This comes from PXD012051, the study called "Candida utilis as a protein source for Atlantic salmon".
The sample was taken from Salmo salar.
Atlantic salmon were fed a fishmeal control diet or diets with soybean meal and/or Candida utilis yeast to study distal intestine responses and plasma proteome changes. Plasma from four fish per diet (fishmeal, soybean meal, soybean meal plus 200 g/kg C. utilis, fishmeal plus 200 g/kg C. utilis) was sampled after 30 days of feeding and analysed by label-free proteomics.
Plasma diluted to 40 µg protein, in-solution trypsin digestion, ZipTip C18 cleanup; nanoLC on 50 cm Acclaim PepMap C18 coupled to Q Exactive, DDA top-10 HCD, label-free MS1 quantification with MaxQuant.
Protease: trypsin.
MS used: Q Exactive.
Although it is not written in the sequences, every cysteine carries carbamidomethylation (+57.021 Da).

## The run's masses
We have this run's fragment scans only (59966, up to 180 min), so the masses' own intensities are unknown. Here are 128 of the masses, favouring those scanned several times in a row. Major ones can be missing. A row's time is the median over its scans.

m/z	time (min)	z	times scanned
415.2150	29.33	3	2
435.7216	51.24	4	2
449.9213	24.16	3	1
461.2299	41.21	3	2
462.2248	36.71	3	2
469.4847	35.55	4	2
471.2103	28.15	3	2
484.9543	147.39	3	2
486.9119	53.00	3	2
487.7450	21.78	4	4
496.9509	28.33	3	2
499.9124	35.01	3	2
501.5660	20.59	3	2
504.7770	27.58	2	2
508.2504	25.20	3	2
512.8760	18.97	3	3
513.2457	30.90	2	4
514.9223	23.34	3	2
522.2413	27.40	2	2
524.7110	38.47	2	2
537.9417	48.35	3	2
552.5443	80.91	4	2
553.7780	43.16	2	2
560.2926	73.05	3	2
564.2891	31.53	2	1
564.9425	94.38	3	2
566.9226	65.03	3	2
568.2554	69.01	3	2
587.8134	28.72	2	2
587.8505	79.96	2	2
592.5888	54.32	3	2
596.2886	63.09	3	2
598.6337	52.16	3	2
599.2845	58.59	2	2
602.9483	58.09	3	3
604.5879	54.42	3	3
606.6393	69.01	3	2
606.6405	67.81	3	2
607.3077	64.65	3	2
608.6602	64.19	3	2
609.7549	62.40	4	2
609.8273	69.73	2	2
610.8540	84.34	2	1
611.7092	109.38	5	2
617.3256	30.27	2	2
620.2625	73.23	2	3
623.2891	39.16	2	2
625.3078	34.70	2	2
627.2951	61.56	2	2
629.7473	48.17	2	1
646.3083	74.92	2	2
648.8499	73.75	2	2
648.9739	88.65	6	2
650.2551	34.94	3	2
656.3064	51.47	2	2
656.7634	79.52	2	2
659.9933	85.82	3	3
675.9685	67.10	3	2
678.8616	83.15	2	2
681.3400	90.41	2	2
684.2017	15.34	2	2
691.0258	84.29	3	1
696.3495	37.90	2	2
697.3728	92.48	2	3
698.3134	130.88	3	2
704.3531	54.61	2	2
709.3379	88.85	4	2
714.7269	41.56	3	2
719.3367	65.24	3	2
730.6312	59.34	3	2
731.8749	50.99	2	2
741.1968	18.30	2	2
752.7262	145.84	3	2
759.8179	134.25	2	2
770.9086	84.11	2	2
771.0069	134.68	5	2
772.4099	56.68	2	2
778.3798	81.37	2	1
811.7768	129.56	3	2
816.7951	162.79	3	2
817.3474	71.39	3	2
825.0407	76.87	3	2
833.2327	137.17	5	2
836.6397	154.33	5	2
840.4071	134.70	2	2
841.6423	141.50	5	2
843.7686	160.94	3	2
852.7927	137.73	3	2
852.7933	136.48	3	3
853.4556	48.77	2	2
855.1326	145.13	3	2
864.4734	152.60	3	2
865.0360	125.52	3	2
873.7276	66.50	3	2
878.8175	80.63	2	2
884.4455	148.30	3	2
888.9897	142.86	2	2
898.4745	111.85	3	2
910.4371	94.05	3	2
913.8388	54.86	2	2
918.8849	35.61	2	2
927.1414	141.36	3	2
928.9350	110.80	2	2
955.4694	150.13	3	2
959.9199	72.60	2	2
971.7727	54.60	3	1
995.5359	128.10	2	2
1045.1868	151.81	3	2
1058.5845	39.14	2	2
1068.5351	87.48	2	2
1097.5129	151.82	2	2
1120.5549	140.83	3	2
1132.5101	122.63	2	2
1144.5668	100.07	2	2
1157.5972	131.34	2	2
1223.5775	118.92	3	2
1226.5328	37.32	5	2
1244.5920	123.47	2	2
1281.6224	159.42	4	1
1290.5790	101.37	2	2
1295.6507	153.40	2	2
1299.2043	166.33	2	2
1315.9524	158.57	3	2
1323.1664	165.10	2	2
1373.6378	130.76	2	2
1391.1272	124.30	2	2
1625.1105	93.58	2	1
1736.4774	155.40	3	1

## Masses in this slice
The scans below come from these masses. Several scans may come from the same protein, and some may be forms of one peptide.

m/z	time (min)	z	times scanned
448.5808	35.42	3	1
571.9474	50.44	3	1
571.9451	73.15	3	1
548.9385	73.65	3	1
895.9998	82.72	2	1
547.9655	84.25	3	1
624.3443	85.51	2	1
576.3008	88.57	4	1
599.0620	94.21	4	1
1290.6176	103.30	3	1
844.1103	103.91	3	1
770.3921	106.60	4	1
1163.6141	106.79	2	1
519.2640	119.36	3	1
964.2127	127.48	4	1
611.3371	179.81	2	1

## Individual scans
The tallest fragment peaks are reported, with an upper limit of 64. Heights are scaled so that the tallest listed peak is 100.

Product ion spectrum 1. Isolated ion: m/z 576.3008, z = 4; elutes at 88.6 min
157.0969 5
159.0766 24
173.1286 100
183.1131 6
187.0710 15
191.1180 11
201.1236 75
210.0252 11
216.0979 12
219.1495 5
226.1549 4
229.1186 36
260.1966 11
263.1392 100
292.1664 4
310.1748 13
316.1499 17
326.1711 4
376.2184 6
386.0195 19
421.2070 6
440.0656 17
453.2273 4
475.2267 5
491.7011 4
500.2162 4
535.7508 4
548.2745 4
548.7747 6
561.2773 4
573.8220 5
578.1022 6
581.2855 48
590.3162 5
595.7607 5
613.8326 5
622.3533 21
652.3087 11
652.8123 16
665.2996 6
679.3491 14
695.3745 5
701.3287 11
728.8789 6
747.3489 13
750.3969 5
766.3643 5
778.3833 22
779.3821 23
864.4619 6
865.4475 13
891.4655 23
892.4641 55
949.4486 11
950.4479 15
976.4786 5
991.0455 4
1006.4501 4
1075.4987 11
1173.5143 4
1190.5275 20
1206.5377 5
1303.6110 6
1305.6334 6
Proposed peptide: LTAQRSIDLLDDTEYKEYK with an M+1 precursor
Chance of being right: 0.75
Peaks accounted for: 1190.5275 [y(9)], 652.8123 [y(10)^2 M+1], 310.1748 [y(2)], 652.3087 [y(10)^2], 1075.4987 [y(8)], 421.2070 [y(3)-18], 1303.6110 [y(10)], 766.3643 [y(12)^2], 595.7607 [y(9)^2], 292.1664 [y(2)-18]

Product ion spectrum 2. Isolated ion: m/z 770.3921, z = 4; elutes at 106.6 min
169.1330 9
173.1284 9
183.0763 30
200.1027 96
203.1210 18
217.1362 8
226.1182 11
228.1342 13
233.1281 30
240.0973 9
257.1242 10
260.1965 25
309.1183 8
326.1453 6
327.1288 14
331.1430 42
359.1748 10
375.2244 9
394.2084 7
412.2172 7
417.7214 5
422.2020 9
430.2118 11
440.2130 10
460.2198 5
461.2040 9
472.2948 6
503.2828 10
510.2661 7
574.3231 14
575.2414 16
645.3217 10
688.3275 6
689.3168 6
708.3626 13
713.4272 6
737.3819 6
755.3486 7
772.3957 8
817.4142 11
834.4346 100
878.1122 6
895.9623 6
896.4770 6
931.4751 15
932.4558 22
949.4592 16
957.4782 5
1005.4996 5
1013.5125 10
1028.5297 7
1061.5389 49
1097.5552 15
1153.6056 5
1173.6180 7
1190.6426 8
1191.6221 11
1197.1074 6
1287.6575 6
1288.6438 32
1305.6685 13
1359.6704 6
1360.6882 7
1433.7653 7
Proposed peptide: AQMVQQSLAPYAEDLKDKLDPYAQDLK
Chance of being right: 0.99
Peaks accounted for: 834.4346 [y(7)], 200.1027 [b(2)], 1061.5389 [y(18)^2], 331.1430 [b(3)], 1288.6438 [b(12)], 183.0763 [b(2)-17], 260.1965 [y(2)], 949.4592 [y(8)], 931.4751 [y(16)^2], 574.3231 [y(5)], 228.1342 [int(VQ)], 1305.6685 [y(11)], 430.2118 [b(4)], 817.4142 [y(7)-17], 359.1748 [int(QMV)], 503.2828 [y(4)], 257.1242 [int(QQ)], 461.2040 [int(PYAE)], 375.2244 [y(3)], 1190.6426 [y(10)], 755.3486 [b(7)-18], 1173.6180 [y(10)-17], 1433.7653 [y(12)], 737.3819 [y(6)], 689.3168 [int(PYAEDL)], 688.3275 [int(PYAQDL)], 895.9623 [y(15)^2], 1197.1074 [y(21)^2], 1287.6575 [y(11)-18], 957.4782 [b(9)], 417.7214 [y(7)^2], 460.2198 [int(PYAQ)], 1153.6056 [y(20)^2]

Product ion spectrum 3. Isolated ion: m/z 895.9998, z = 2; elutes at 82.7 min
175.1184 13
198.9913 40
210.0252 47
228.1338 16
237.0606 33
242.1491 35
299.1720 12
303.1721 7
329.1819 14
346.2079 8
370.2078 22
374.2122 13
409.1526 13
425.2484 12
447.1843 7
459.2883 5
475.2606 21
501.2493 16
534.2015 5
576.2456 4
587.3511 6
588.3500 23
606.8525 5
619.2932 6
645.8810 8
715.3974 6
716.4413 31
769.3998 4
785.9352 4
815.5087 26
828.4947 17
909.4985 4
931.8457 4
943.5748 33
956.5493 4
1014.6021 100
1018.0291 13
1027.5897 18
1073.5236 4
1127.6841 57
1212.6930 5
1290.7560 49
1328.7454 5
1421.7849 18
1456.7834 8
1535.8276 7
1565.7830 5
Proposed peptide: AALNMYIAQVKLTAQR
Chance of being right: 0.99
Peaks accounted for: 1014.6021 [y(9)], 1127.6841 [y(10)], 1290.7560 [y(11)], 943.5748 [y(8)], 716.4413 [y(6)], 815.5087 [y(7)], 588.3500 [y(5)], 370.2078 [b(4)], 475.2606 [y(4)], 1421.7849 [y(12)], 228.1338 [int(LN)], 501.2493 [b(5)], 409.1526 [int(NMY)], 175.1184 [y(1)], 374.2122 [y(3)], 299.1720 [int(ALN)], 645.8810 [y(11)^2], 1535.8276 [y(13)], 303.1721 [y(2)]

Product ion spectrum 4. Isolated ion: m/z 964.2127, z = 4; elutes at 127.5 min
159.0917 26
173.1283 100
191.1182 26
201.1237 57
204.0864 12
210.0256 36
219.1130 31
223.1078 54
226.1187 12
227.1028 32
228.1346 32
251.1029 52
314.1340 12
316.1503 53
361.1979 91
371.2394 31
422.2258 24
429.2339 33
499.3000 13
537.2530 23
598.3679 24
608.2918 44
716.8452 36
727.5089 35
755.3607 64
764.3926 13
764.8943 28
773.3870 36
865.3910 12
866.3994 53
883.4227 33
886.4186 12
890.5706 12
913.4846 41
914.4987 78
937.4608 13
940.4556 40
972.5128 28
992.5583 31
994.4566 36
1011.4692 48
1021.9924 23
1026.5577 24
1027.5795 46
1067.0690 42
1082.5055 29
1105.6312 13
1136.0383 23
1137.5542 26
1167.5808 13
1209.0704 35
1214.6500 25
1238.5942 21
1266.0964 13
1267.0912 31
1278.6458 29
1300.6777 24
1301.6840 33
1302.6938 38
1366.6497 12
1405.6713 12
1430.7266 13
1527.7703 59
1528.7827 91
Proposed peptide: SIDLLDDTEYKEYKMQLSQSLDNLQQFADSTSK
Chance of being right: 0.90
Peaks accounted for: 173.1283 [a(2)], 755.3607 [y(7)], 201.1237 [b(2)], 316.1503 [b(3)], 866.3994 [y(8)-17], 1011.4692 [y(9)], 608.2918 [y(6)], 994.4566 [y(9)-17], 429.2339 [b(4)], 883.4227 [y(8)], 159.0917 [y(3)-18^2], 422.2258 [y(4)], 537.2530 [y(5)], 1238.5942 [y(11)], 865.3910 [y(8)-18]

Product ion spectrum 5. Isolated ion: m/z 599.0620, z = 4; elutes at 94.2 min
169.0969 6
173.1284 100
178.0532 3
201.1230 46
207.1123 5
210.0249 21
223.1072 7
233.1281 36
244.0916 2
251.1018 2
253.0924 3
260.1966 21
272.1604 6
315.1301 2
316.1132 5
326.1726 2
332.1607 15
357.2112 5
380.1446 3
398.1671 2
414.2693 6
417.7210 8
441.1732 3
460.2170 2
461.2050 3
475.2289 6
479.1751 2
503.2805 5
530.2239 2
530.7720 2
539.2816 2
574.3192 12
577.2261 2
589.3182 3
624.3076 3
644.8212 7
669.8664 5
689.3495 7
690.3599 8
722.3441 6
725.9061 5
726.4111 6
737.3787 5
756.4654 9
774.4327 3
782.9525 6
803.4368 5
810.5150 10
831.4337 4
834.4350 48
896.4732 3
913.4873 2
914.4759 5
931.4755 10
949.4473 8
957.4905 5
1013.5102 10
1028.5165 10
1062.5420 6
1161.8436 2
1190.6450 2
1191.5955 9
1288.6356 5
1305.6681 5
Relative to scan 2, this peptide measures about 685.32 Da lighter. Shared peaks include that scan's y(4), y(5), y(6), y(7), y(7)^2, y(10), y(11) and y(16)^2. Shifted by that mass: scan 2's b(9) to 272.1604 (b(3) here).
Proposed peptide: SLAPYAEDLKDKLDPYAQDLK
Chance of being right: 0.99
Peaks accounted for: 173.1284 [a(2)], 834.4350 [y(7)], 201.1230 [b(2)], 260.1966 [y(2)], 332.1607 [int(APY)], 574.3192 [y(5)], 931.4755 [y(16)^2], 417.7210 [y(7)^2], 644.8212 [y(11)-17^2], 169.0969 [int(AP)], 475.2289 [y(8)^2], 272.1604 [b(3)], 1062.5420 [y(9)], 737.3787 [y(6)], 357.2112 [y(3)-18], 1288.6356 [y(11)-17], 503.2805 [y(4)], 1305.6681 [y(11)], 316.1132 [int(AED)], 831.4337 [y(14)^2], 461.2050 [int(PYAE)], 1190.6450 [y(10)], 244.0916 [int(QD)], 460.2170 [int(PYAQ)], 315.1301 [int(AQD)], 479.1751 [int(YAED)], 326.1726 [int(LDP)]

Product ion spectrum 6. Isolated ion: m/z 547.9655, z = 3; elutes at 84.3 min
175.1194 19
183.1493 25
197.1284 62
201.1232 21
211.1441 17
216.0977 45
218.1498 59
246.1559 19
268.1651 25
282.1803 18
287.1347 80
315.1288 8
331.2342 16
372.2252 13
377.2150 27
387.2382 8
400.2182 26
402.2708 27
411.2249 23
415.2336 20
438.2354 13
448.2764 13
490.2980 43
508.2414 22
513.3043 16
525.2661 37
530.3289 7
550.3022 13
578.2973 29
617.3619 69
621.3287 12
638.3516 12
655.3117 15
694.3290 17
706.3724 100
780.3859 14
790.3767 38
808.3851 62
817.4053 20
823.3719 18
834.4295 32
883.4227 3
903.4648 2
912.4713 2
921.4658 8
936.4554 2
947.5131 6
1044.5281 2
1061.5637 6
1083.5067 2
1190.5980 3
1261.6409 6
Proposed peptide: VAPLAENLQSELTTR
Chance of being right: 0.99
Peaks accounted for: 706.3724 [y(6)], 490.2980 [y(4)], 525.2661 [int(PLAEN)], 834.4295 [y(7)], 377.2150 [y(3)], 268.1651 [b(3)], 411.2249 [int(PLAE)], 817.4053 [y(7)-17], 175.1194 [y(1)], 282.1803 [int(APL)], 638.3516 [int(PLAENL)], 315.1288 [int(AEN)], 1261.6409 [y(11)], 947.5131 [y(8)], 1061.5637 [y(9)], 1190.5980 [y(10)], 1044.5281 [y(9)-17]

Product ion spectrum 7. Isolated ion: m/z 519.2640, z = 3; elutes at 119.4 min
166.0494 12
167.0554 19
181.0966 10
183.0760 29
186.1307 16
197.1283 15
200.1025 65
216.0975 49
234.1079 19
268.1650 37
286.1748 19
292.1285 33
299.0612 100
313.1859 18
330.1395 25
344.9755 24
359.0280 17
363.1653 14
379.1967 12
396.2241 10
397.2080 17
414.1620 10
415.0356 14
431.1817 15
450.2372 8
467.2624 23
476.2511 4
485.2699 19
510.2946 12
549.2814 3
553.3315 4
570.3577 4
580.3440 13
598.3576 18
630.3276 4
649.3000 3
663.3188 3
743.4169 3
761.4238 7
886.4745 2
Proposed peptide: AQLTALYQAFTNTN
Chance of being right: 0.90
Peaks accounted for: 200.1025 [b(2)], 216.0975 [y(2)-18], 268.1650 [int(LTA-18)], 292.1285 [int(YQ)], 183.0760 [b(2)-17], 330.1395 [y(3)-18], 467.2624 [b(5)-18], 286.1748 [int(LTA)], 234.1079 [y(2)], 485.2699 [b(5)], 313.1859 [b(3)], 598.3576 [b(6)], 397.2080 [b(4)-17], 363.1653 [int(YQA)], 580.3440 [b(6)-18], 396.2241 [b(4)-18], 761.4238 [b(7)], 476.2511 [int(ALYQ)], 570.3577 [a(6)]

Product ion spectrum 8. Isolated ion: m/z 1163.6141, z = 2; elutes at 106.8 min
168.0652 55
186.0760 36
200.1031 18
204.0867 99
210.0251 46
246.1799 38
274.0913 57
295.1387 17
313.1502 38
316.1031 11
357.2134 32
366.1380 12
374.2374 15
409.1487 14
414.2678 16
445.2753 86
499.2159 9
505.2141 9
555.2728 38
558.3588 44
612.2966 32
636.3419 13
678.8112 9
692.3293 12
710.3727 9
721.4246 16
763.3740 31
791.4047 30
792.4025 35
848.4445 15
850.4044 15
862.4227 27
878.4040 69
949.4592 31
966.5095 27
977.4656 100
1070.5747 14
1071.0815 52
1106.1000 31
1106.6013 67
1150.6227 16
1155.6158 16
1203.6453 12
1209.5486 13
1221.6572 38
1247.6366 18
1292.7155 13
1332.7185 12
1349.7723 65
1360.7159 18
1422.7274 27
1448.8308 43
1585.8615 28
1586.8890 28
Proposed peptide: DAPSQLEHVKAALNMYIAQVK
Chance of being right: 0.99
Peaks accounted for: 977.4656 [b(9)], 445.2753 [y(4)], 878.4040 [b(8)], 1106.6013 [y(20)^2 M+1], 1349.7723 [y(12)], 558.3588 [y(5)], 1448.8308 [y(13)], 246.1799 [y(2)], 1221.6572 [y(11)], 313.1502 [int(PSQ)], 555.2728 [int(PSQLE)], 357.2134 [y(3)-17], 612.2966 [b(6)], 1106.1000 [y(20)^2], 1585.8615 [y(14)], 966.5095 [y(8)], 200.1031 [int(AQ)], 1247.6366 [b(12)], 1360.7159 [b(13)], 295.1387 [int(PSQ-18)], 1150.6227 [y(10)], 721.4246 [y(6)], 850.4044 [a(8)], 374.2374 [y(3)], 1070.5747 [y(19)^2], 1332.7185 [y(12)-17], 692.3293 [int(PSQLEH)], 499.2159 [b(5)]

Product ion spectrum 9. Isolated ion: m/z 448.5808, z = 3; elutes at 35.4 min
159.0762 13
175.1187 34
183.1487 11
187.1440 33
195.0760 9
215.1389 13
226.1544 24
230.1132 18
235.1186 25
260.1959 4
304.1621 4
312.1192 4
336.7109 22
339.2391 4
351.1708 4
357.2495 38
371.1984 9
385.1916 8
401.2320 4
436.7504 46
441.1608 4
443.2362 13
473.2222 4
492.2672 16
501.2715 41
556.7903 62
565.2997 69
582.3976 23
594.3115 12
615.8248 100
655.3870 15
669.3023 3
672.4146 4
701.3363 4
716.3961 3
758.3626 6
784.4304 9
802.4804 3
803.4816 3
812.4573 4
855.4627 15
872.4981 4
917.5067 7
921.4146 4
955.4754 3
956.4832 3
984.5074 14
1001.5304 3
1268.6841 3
Proposed peptide: ITQEAEVLRER
Chance of being right: 0.99
Peaks accounted for: 615.8248 [y(10)^2], 565.2997 [y(9)^2], 556.7903 [y(9)-17^2], 436.7504 [y(7)^2], 501.2715 [y(8)^2], 175.1187 [y(1)], 187.1440 [a(2)], 336.7109 [y(5)^2], 230.1132 [int(TQ)], 492.2672 [y(8)-18^2], 655.3870 [y(5)-17], 855.4627 [y(7)-17], 984.5074 [y(8)-17], 443.2362 [y(3)-17], 215.1389 [b(2)], 784.4304 [y(6)-17], 872.4981 [y(7)], 304.1621 [y(2)], 401.2320 [y(6)^2], 672.4146 [y(5)], 1001.5304 [y(8)]
Another precursor seems to contribute: VGEPHTHLDGYPKPLK/4 at m/z 447.74, with 260.1959 [y(2)], 357.2495 [y(3)], 582.3976 [y(5)], 758.3626 [b(7)], 802.4804 [y(7)], 917.5067 [y(8)]

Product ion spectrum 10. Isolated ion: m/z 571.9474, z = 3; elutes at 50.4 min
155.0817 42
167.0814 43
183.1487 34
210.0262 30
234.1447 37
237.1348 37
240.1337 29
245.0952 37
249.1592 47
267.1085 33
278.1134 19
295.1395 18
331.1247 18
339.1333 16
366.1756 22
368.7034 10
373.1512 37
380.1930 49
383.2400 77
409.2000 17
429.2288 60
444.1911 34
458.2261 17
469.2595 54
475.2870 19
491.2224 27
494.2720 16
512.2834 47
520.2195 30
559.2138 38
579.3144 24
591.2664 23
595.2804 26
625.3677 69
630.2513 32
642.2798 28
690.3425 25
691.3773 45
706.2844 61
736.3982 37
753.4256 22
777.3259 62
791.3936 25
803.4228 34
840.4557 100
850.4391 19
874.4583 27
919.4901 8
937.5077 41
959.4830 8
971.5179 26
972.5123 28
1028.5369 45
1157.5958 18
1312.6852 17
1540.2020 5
Proposed peptide: FPM(+15.99)QADAPSQLEHVK
Chance of being right: 0.95
Peaks accounted for: 840.4557 [y(7)], 383.2400 [y(3)], 625.3677 [y(5)], 777.3259 [b(7)], 706.2844 [b(6)], 469.2595 [y(8)^2], 380.1930 [int(LEH)], 512.2834 [y(4)], 937.5077 [y(8)], 736.3982 [y(6)-17], 373.1512 [int(PM(+15.99)Q)], 444.1911 [int(PM(+15.99)QA)], 630.2513 [int(PM(+15.99)QADA)], 520.2195 [b(4)], 591.2664 [b(5)], 366.1756 [int(EHV)], 753.4256 [y(6)], 458.2261 [int(SQLE)], 494.2720 [y(4)-18], 368.7034 [y(6)-17^2], 919.4901 [y(8)-18]

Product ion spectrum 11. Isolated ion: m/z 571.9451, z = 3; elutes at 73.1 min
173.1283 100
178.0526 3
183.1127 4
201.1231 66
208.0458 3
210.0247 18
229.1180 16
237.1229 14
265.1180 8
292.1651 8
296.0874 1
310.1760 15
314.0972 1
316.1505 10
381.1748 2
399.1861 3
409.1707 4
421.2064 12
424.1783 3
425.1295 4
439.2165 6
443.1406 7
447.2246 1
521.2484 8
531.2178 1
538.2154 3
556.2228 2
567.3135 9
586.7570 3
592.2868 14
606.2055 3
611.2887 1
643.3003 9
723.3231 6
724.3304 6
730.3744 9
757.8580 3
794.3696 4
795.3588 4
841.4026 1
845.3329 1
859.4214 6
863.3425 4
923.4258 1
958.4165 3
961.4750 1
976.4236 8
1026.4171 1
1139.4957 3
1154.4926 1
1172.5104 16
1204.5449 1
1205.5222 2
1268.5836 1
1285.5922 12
Proposed peptide: SIDLLD(-18.01)DTEYKEYK
Chance of being right: 0.40
Other possibilities: SIDLLDD(-18.01)TEYKEYK (0.35); SIDLLDDT(-18.01)EYKEYK (0.10)
The site of the modification is ambiguous.
Peaks accounted for (first sequence): 173.1283 [a(2)], 201.1231 [b(2)], 1172.5104 [y(9)], 229.1180 [int(ID)], 310.1760 [y(2)], 1285.5922 [y(10)], 421.2064 [y(3)-18], 316.1505 [b(3)], 730.3744 [y(5)], 567.3135 [y(4)], 643.3003 [y(10)^2], 292.1651 [y(2)-18], 443.1406 [int(D(-18.01)DTE)], 439.2165 [y(3)], 859.4214 [y(6)], 183.1127 [b(2)-18], 586.7570 [y(9)^2], 314.0972 [int(D(-18.01)DT)], 1154.4926 [y(9)-18], 296.0874 [int(D(-18.01)DT-18)], 841.4026 [y(6)-18]

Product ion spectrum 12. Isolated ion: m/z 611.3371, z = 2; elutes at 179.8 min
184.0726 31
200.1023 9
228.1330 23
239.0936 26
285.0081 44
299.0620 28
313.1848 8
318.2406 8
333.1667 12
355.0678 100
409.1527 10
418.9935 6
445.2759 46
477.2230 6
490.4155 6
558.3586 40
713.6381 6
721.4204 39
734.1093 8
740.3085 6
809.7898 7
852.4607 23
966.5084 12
Relative to scan 3, this peptide measures about 569.33 Da lighter. Moved by the same mass: that scan's y(9) to 445.2759 (y(4) here), y(10) to 558.3586 (y(5) here), y(11) to 721.4204 (y(6) here), y(12) to 852.4607 (y(7) here), y(13) to 966.5084 (y(8) here).
Proposed peptide: AALNMYIAQVK
Chance of being right: 0.99
Peaks accounted for: 445.2759 [y(4)], 558.3586 [y(5)], 721.4204 [y(6)], 852.4607 [y(7)], 966.5084 [y(8)], 409.1527 [int(NMY)], 313.1848 [int(IAQ)]

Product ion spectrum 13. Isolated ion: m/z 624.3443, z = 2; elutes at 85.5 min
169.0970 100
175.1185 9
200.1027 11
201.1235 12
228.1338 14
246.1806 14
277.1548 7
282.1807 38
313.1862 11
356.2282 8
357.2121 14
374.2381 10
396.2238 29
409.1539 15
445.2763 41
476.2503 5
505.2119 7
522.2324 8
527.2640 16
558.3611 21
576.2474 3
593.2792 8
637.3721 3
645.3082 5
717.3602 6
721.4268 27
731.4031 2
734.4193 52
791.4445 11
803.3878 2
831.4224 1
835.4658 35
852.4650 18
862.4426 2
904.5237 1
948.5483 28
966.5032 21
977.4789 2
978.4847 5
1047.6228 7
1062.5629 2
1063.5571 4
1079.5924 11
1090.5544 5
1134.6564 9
Against scan 12, the neutral mass is about 26.01 Da heavier. The peaks in common include that scan's y(4), y(5), y(6), y(7) and y(8).
Proposed peptide: (+26.02)-AALNMYIAQVK
Chance of being right: 0.90
Peaks accounted for: 169.0970 [b(2)], 445.2763 [y(4)], 282.1807 [b(3)], 396.2238 [b(4)], 721.4268 [y(6)], 966.5032 [y(8)], 558.3611 [y(5)], 852.4650 [y(7)], 527.2640 [b(5)], 409.1539 [int(NMY)], 357.2121 [y(3)-17], 228.1338 [int(LN)], 246.1806 [y(2)], 1079.5924 [y(9)], 200.1027 [int(AQ)], 313.1862 [int(IAQ)], 374.2381 [y(3)], 356.2282 [y(3)-18], 277.1548 [int(YI)], 476.2503 [int(YIAQ)], 1062.5629 [y(9)-17]

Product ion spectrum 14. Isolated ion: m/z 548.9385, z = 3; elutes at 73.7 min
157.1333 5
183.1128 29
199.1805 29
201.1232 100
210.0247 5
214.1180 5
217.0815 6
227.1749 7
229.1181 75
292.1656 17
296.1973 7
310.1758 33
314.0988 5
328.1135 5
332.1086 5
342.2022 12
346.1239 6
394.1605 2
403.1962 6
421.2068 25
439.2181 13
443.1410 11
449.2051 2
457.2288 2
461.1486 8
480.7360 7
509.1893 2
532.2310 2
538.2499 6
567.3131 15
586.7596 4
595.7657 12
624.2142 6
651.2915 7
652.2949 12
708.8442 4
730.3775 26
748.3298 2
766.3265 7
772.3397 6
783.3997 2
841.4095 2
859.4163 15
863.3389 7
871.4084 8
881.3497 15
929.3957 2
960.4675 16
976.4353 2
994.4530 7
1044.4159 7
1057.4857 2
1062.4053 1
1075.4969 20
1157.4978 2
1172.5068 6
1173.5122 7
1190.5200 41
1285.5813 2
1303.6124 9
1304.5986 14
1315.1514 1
Proposed peptide: IDLLDDTEYKEYK
Chance of being right: 0.99
Peaks accounted for: 201.1232 [a(2)], 229.1181 [b(2)], 1190.5200 [y(9)], 310.1758 [y(2)], 199.1805 [int(LL-28)], 730.3775 [y(5)], 421.2068 [y(3)-18], 1075.4969 [y(8)], 292.1656 [y(2)-18], 960.4675 [y(7)], 567.3131 [y(4)], 859.4163 [y(6)], 439.2181 [y(3)], 595.7657 [y(9)^2], 342.2022 [b(3)], 1303.6124 [y(10)], 461.1486 [int(DDTE)], 227.1749 [int(LL)], 1173.5122 [y(9)-18 M+1], 480.7360 [y(7)^2], 538.2499 [y(8)^2], 1172.5068 [y(9)-18], 217.0815 [int(DT)], 346.1239 [int(DTE)], 314.0988 [int(DDT-18)], 332.1086 [int(DDT)], 328.1135 [int(DTE-18)], 586.7596 [y(9)-18^2], 708.8442 [y(11)^2], 509.1893 [int(DTEY)], 394.1605 [int(TEY)], 841.4095 [y(6)-18], 1057.4857 [y(8)-18], 1285.5813 [y(10)-18], 457.2288 [int(DLLD)]

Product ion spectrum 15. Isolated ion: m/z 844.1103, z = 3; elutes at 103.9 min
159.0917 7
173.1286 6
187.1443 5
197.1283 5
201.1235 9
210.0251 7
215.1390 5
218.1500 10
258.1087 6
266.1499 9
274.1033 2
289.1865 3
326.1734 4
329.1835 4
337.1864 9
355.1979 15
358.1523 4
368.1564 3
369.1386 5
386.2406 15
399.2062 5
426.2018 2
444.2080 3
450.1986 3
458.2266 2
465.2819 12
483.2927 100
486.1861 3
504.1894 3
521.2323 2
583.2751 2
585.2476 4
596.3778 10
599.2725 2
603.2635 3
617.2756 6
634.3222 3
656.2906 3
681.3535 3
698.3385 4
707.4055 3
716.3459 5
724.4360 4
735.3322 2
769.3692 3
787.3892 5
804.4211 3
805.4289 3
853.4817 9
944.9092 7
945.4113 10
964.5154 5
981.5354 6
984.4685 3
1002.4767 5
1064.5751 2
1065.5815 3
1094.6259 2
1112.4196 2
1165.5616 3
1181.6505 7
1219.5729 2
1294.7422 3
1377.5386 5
Proposed peptide: ITESADVASQYAISLQEQLPPAAK
Chance of being right: 0.50
Other possibilities: ITESADVASQYAISIQEQLPPAAK (0.50)
Leucine and isoleucine cannot be told apart here.
Peaks accounted for (first sequence): 483.2927 [y(5)], 386.2406 [y(4)], 218.1500 [y(2)], 596.3778 [y(6)], 853.4817 [y(8)], 337.1864 [int(PPAA)], 266.1499 [int(PPA)], 201.1235 [y(2)-17], 1181.6505 [y(11)], 981.5354 [y(9)], 617.2756 [b(6)], 258.1087 [int(QE)], 215.1390 [b(2)], 787.3892 [b(8)], 197.1283 [b(2)-18], 187.1443 [a(2)], 964.5154 [y(9)-17], 716.3459 [b(7)], 1002.4767 [b(10)], 698.3385 [b(7)-18], 724.4360 [y(7)], 326.1734 [b(3)-18], 329.1835 [int(SLQ)], 984.4685 [b(10)-18], 289.1865 [y(3)], 450.1986 [int(ASQY)], 707.4055 [y(7)-17], 1294.7422 [y(12)], 769.3692 [b(8)-18], 599.2725 [b(6)-18], 274.1033 [int(SAD)], 458.2266 [int(SLQE)], 1094.6259 [y(10)]

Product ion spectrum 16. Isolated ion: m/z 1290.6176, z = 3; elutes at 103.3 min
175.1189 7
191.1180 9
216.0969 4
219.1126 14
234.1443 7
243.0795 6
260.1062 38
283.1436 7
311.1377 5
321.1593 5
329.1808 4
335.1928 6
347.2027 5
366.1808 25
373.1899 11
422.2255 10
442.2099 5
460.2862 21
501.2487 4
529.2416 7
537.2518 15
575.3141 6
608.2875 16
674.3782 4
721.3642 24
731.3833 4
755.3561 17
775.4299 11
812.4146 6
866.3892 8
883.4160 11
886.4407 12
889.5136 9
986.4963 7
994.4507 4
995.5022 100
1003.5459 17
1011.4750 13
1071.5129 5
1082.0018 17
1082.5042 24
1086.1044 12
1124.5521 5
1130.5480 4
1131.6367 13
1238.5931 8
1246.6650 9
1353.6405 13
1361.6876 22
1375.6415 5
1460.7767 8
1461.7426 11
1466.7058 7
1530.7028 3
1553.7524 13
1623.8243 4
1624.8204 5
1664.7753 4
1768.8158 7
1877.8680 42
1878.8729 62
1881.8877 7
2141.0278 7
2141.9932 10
Compared with scan 4, this peptide measures about 16.01 Da heavier. Recurring here: scan 4's y(4), y(5), y(6), y(7), y(8), y(9) and y(11).
Proposed peptide: SIDLLDDTEYKEYKM(+15.99)QLSQSLDNLQQFADSTSK
Chance of being right: 0.98
Peaks accounted for: 755.3561 [y(7)], 608.2875 [y(6)], 537.2518 [y(5)], 1353.6405 [y(12)], 1553.7524 [y(14)], 1011.4750 [y(9)], 883.4160 [y(8)], 422.2255 [y(4)], 1238.5931 [y(11)], 866.3892 [y(8)-17], 1881.8877 [y(17)], 1466.7058 [y(13)], 1768.8158 [y(16)], 234.1443 [y(2)], 335.1928 [y(3)], 1124.5521 [y(10)], 442.2099 [y(8)^2], 994.4507 [y(9)-17], 329.1808 [int(QLS)], 1664.7753 [y(28)^2]

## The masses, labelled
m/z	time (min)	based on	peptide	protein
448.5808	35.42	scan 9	ITQEAEVLRER	APOA4
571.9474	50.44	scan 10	FPM(+15.99)QADAPSQLEHVK	Apolipoprotein A-I isoform X1 (A0A1S3NQ06)
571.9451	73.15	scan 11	SIDLLD(-18.01)DTEYKEYK (site uncertain)	Apolipoprotein A-I isoform X1 (A0A1S3NQ06)
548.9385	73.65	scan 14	IDLLDDTEYKEYK	Apolipoprotein A-I isoform X1 (A0A1S3NQ06)
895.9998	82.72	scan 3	AALNMYIAQVKLTAQR	Apolipoprotein A-I isoform X1 (A0A1S3NQ06)
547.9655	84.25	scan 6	VAPLAENLQSELTTR	APOA4 (or a close relative)
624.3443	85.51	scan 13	(+26.02)-AALNMYIAQVK	Apolipoprotein A-I isoform X1 (A0A1S3NQ06)
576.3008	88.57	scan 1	LTAQRSIDLLDDTEYKEYK with an M+1 precursor (uncertain)	Apolipoprotein A-I isoform X1 (A0A1S3NQ06), if the peptide is right
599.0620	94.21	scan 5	SLAPYAEDLKDKLDPYAQDLK	APOA4
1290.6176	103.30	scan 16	SIDLLDDTEYKEYKM(+15.99)QLSQSLDNLQQFADSTSK	Apolipoprotein A-I isoform X1 (A0A1S3NQ06)
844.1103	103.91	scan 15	ITESADVASQYAISLQEQLPPAAK (I or L uncertain)	APOA4
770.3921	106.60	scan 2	AQMVQQSLAPYAEDLKDKLDPYAQDLK	APOA4
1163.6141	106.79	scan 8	DAPSQLEHVKAALNMYIAQVK	Apolipoprotein A-I isoform X1 (A0A1S3NQ06)
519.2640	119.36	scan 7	AQLTALYQAFTNTN	APOA4
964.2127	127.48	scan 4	SIDLLDDTEYKEYKMQLSQSLDNLQQFADSTSK	Apolipoprotein A-I isoform X1 (A0A1S3NQ06)
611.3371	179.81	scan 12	AALNMYIAQVK	Apolipoprotein A-I isoform X1 (A0A1S3NQ06)

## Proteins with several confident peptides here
- Scans 2, 5, 6, 7, 9 and 15: 6 peptides of Apolipoprotein A-IV (APOA4, B5X8U6). These scans cover residues 67-90, 96-106 and 200-255 of its 255 residues. 1 of the peptides could also come from a close relative.
- Scans 3, 4, 8, 10, 11, 12, 13, 14 and 16: 7 peptides of Apolipoprotein A-I isoform X1 (LOC100136573, A0A1S3NQ06). These scans cover residues 19-82 of its 262 residues. Scan 1 may belong here too.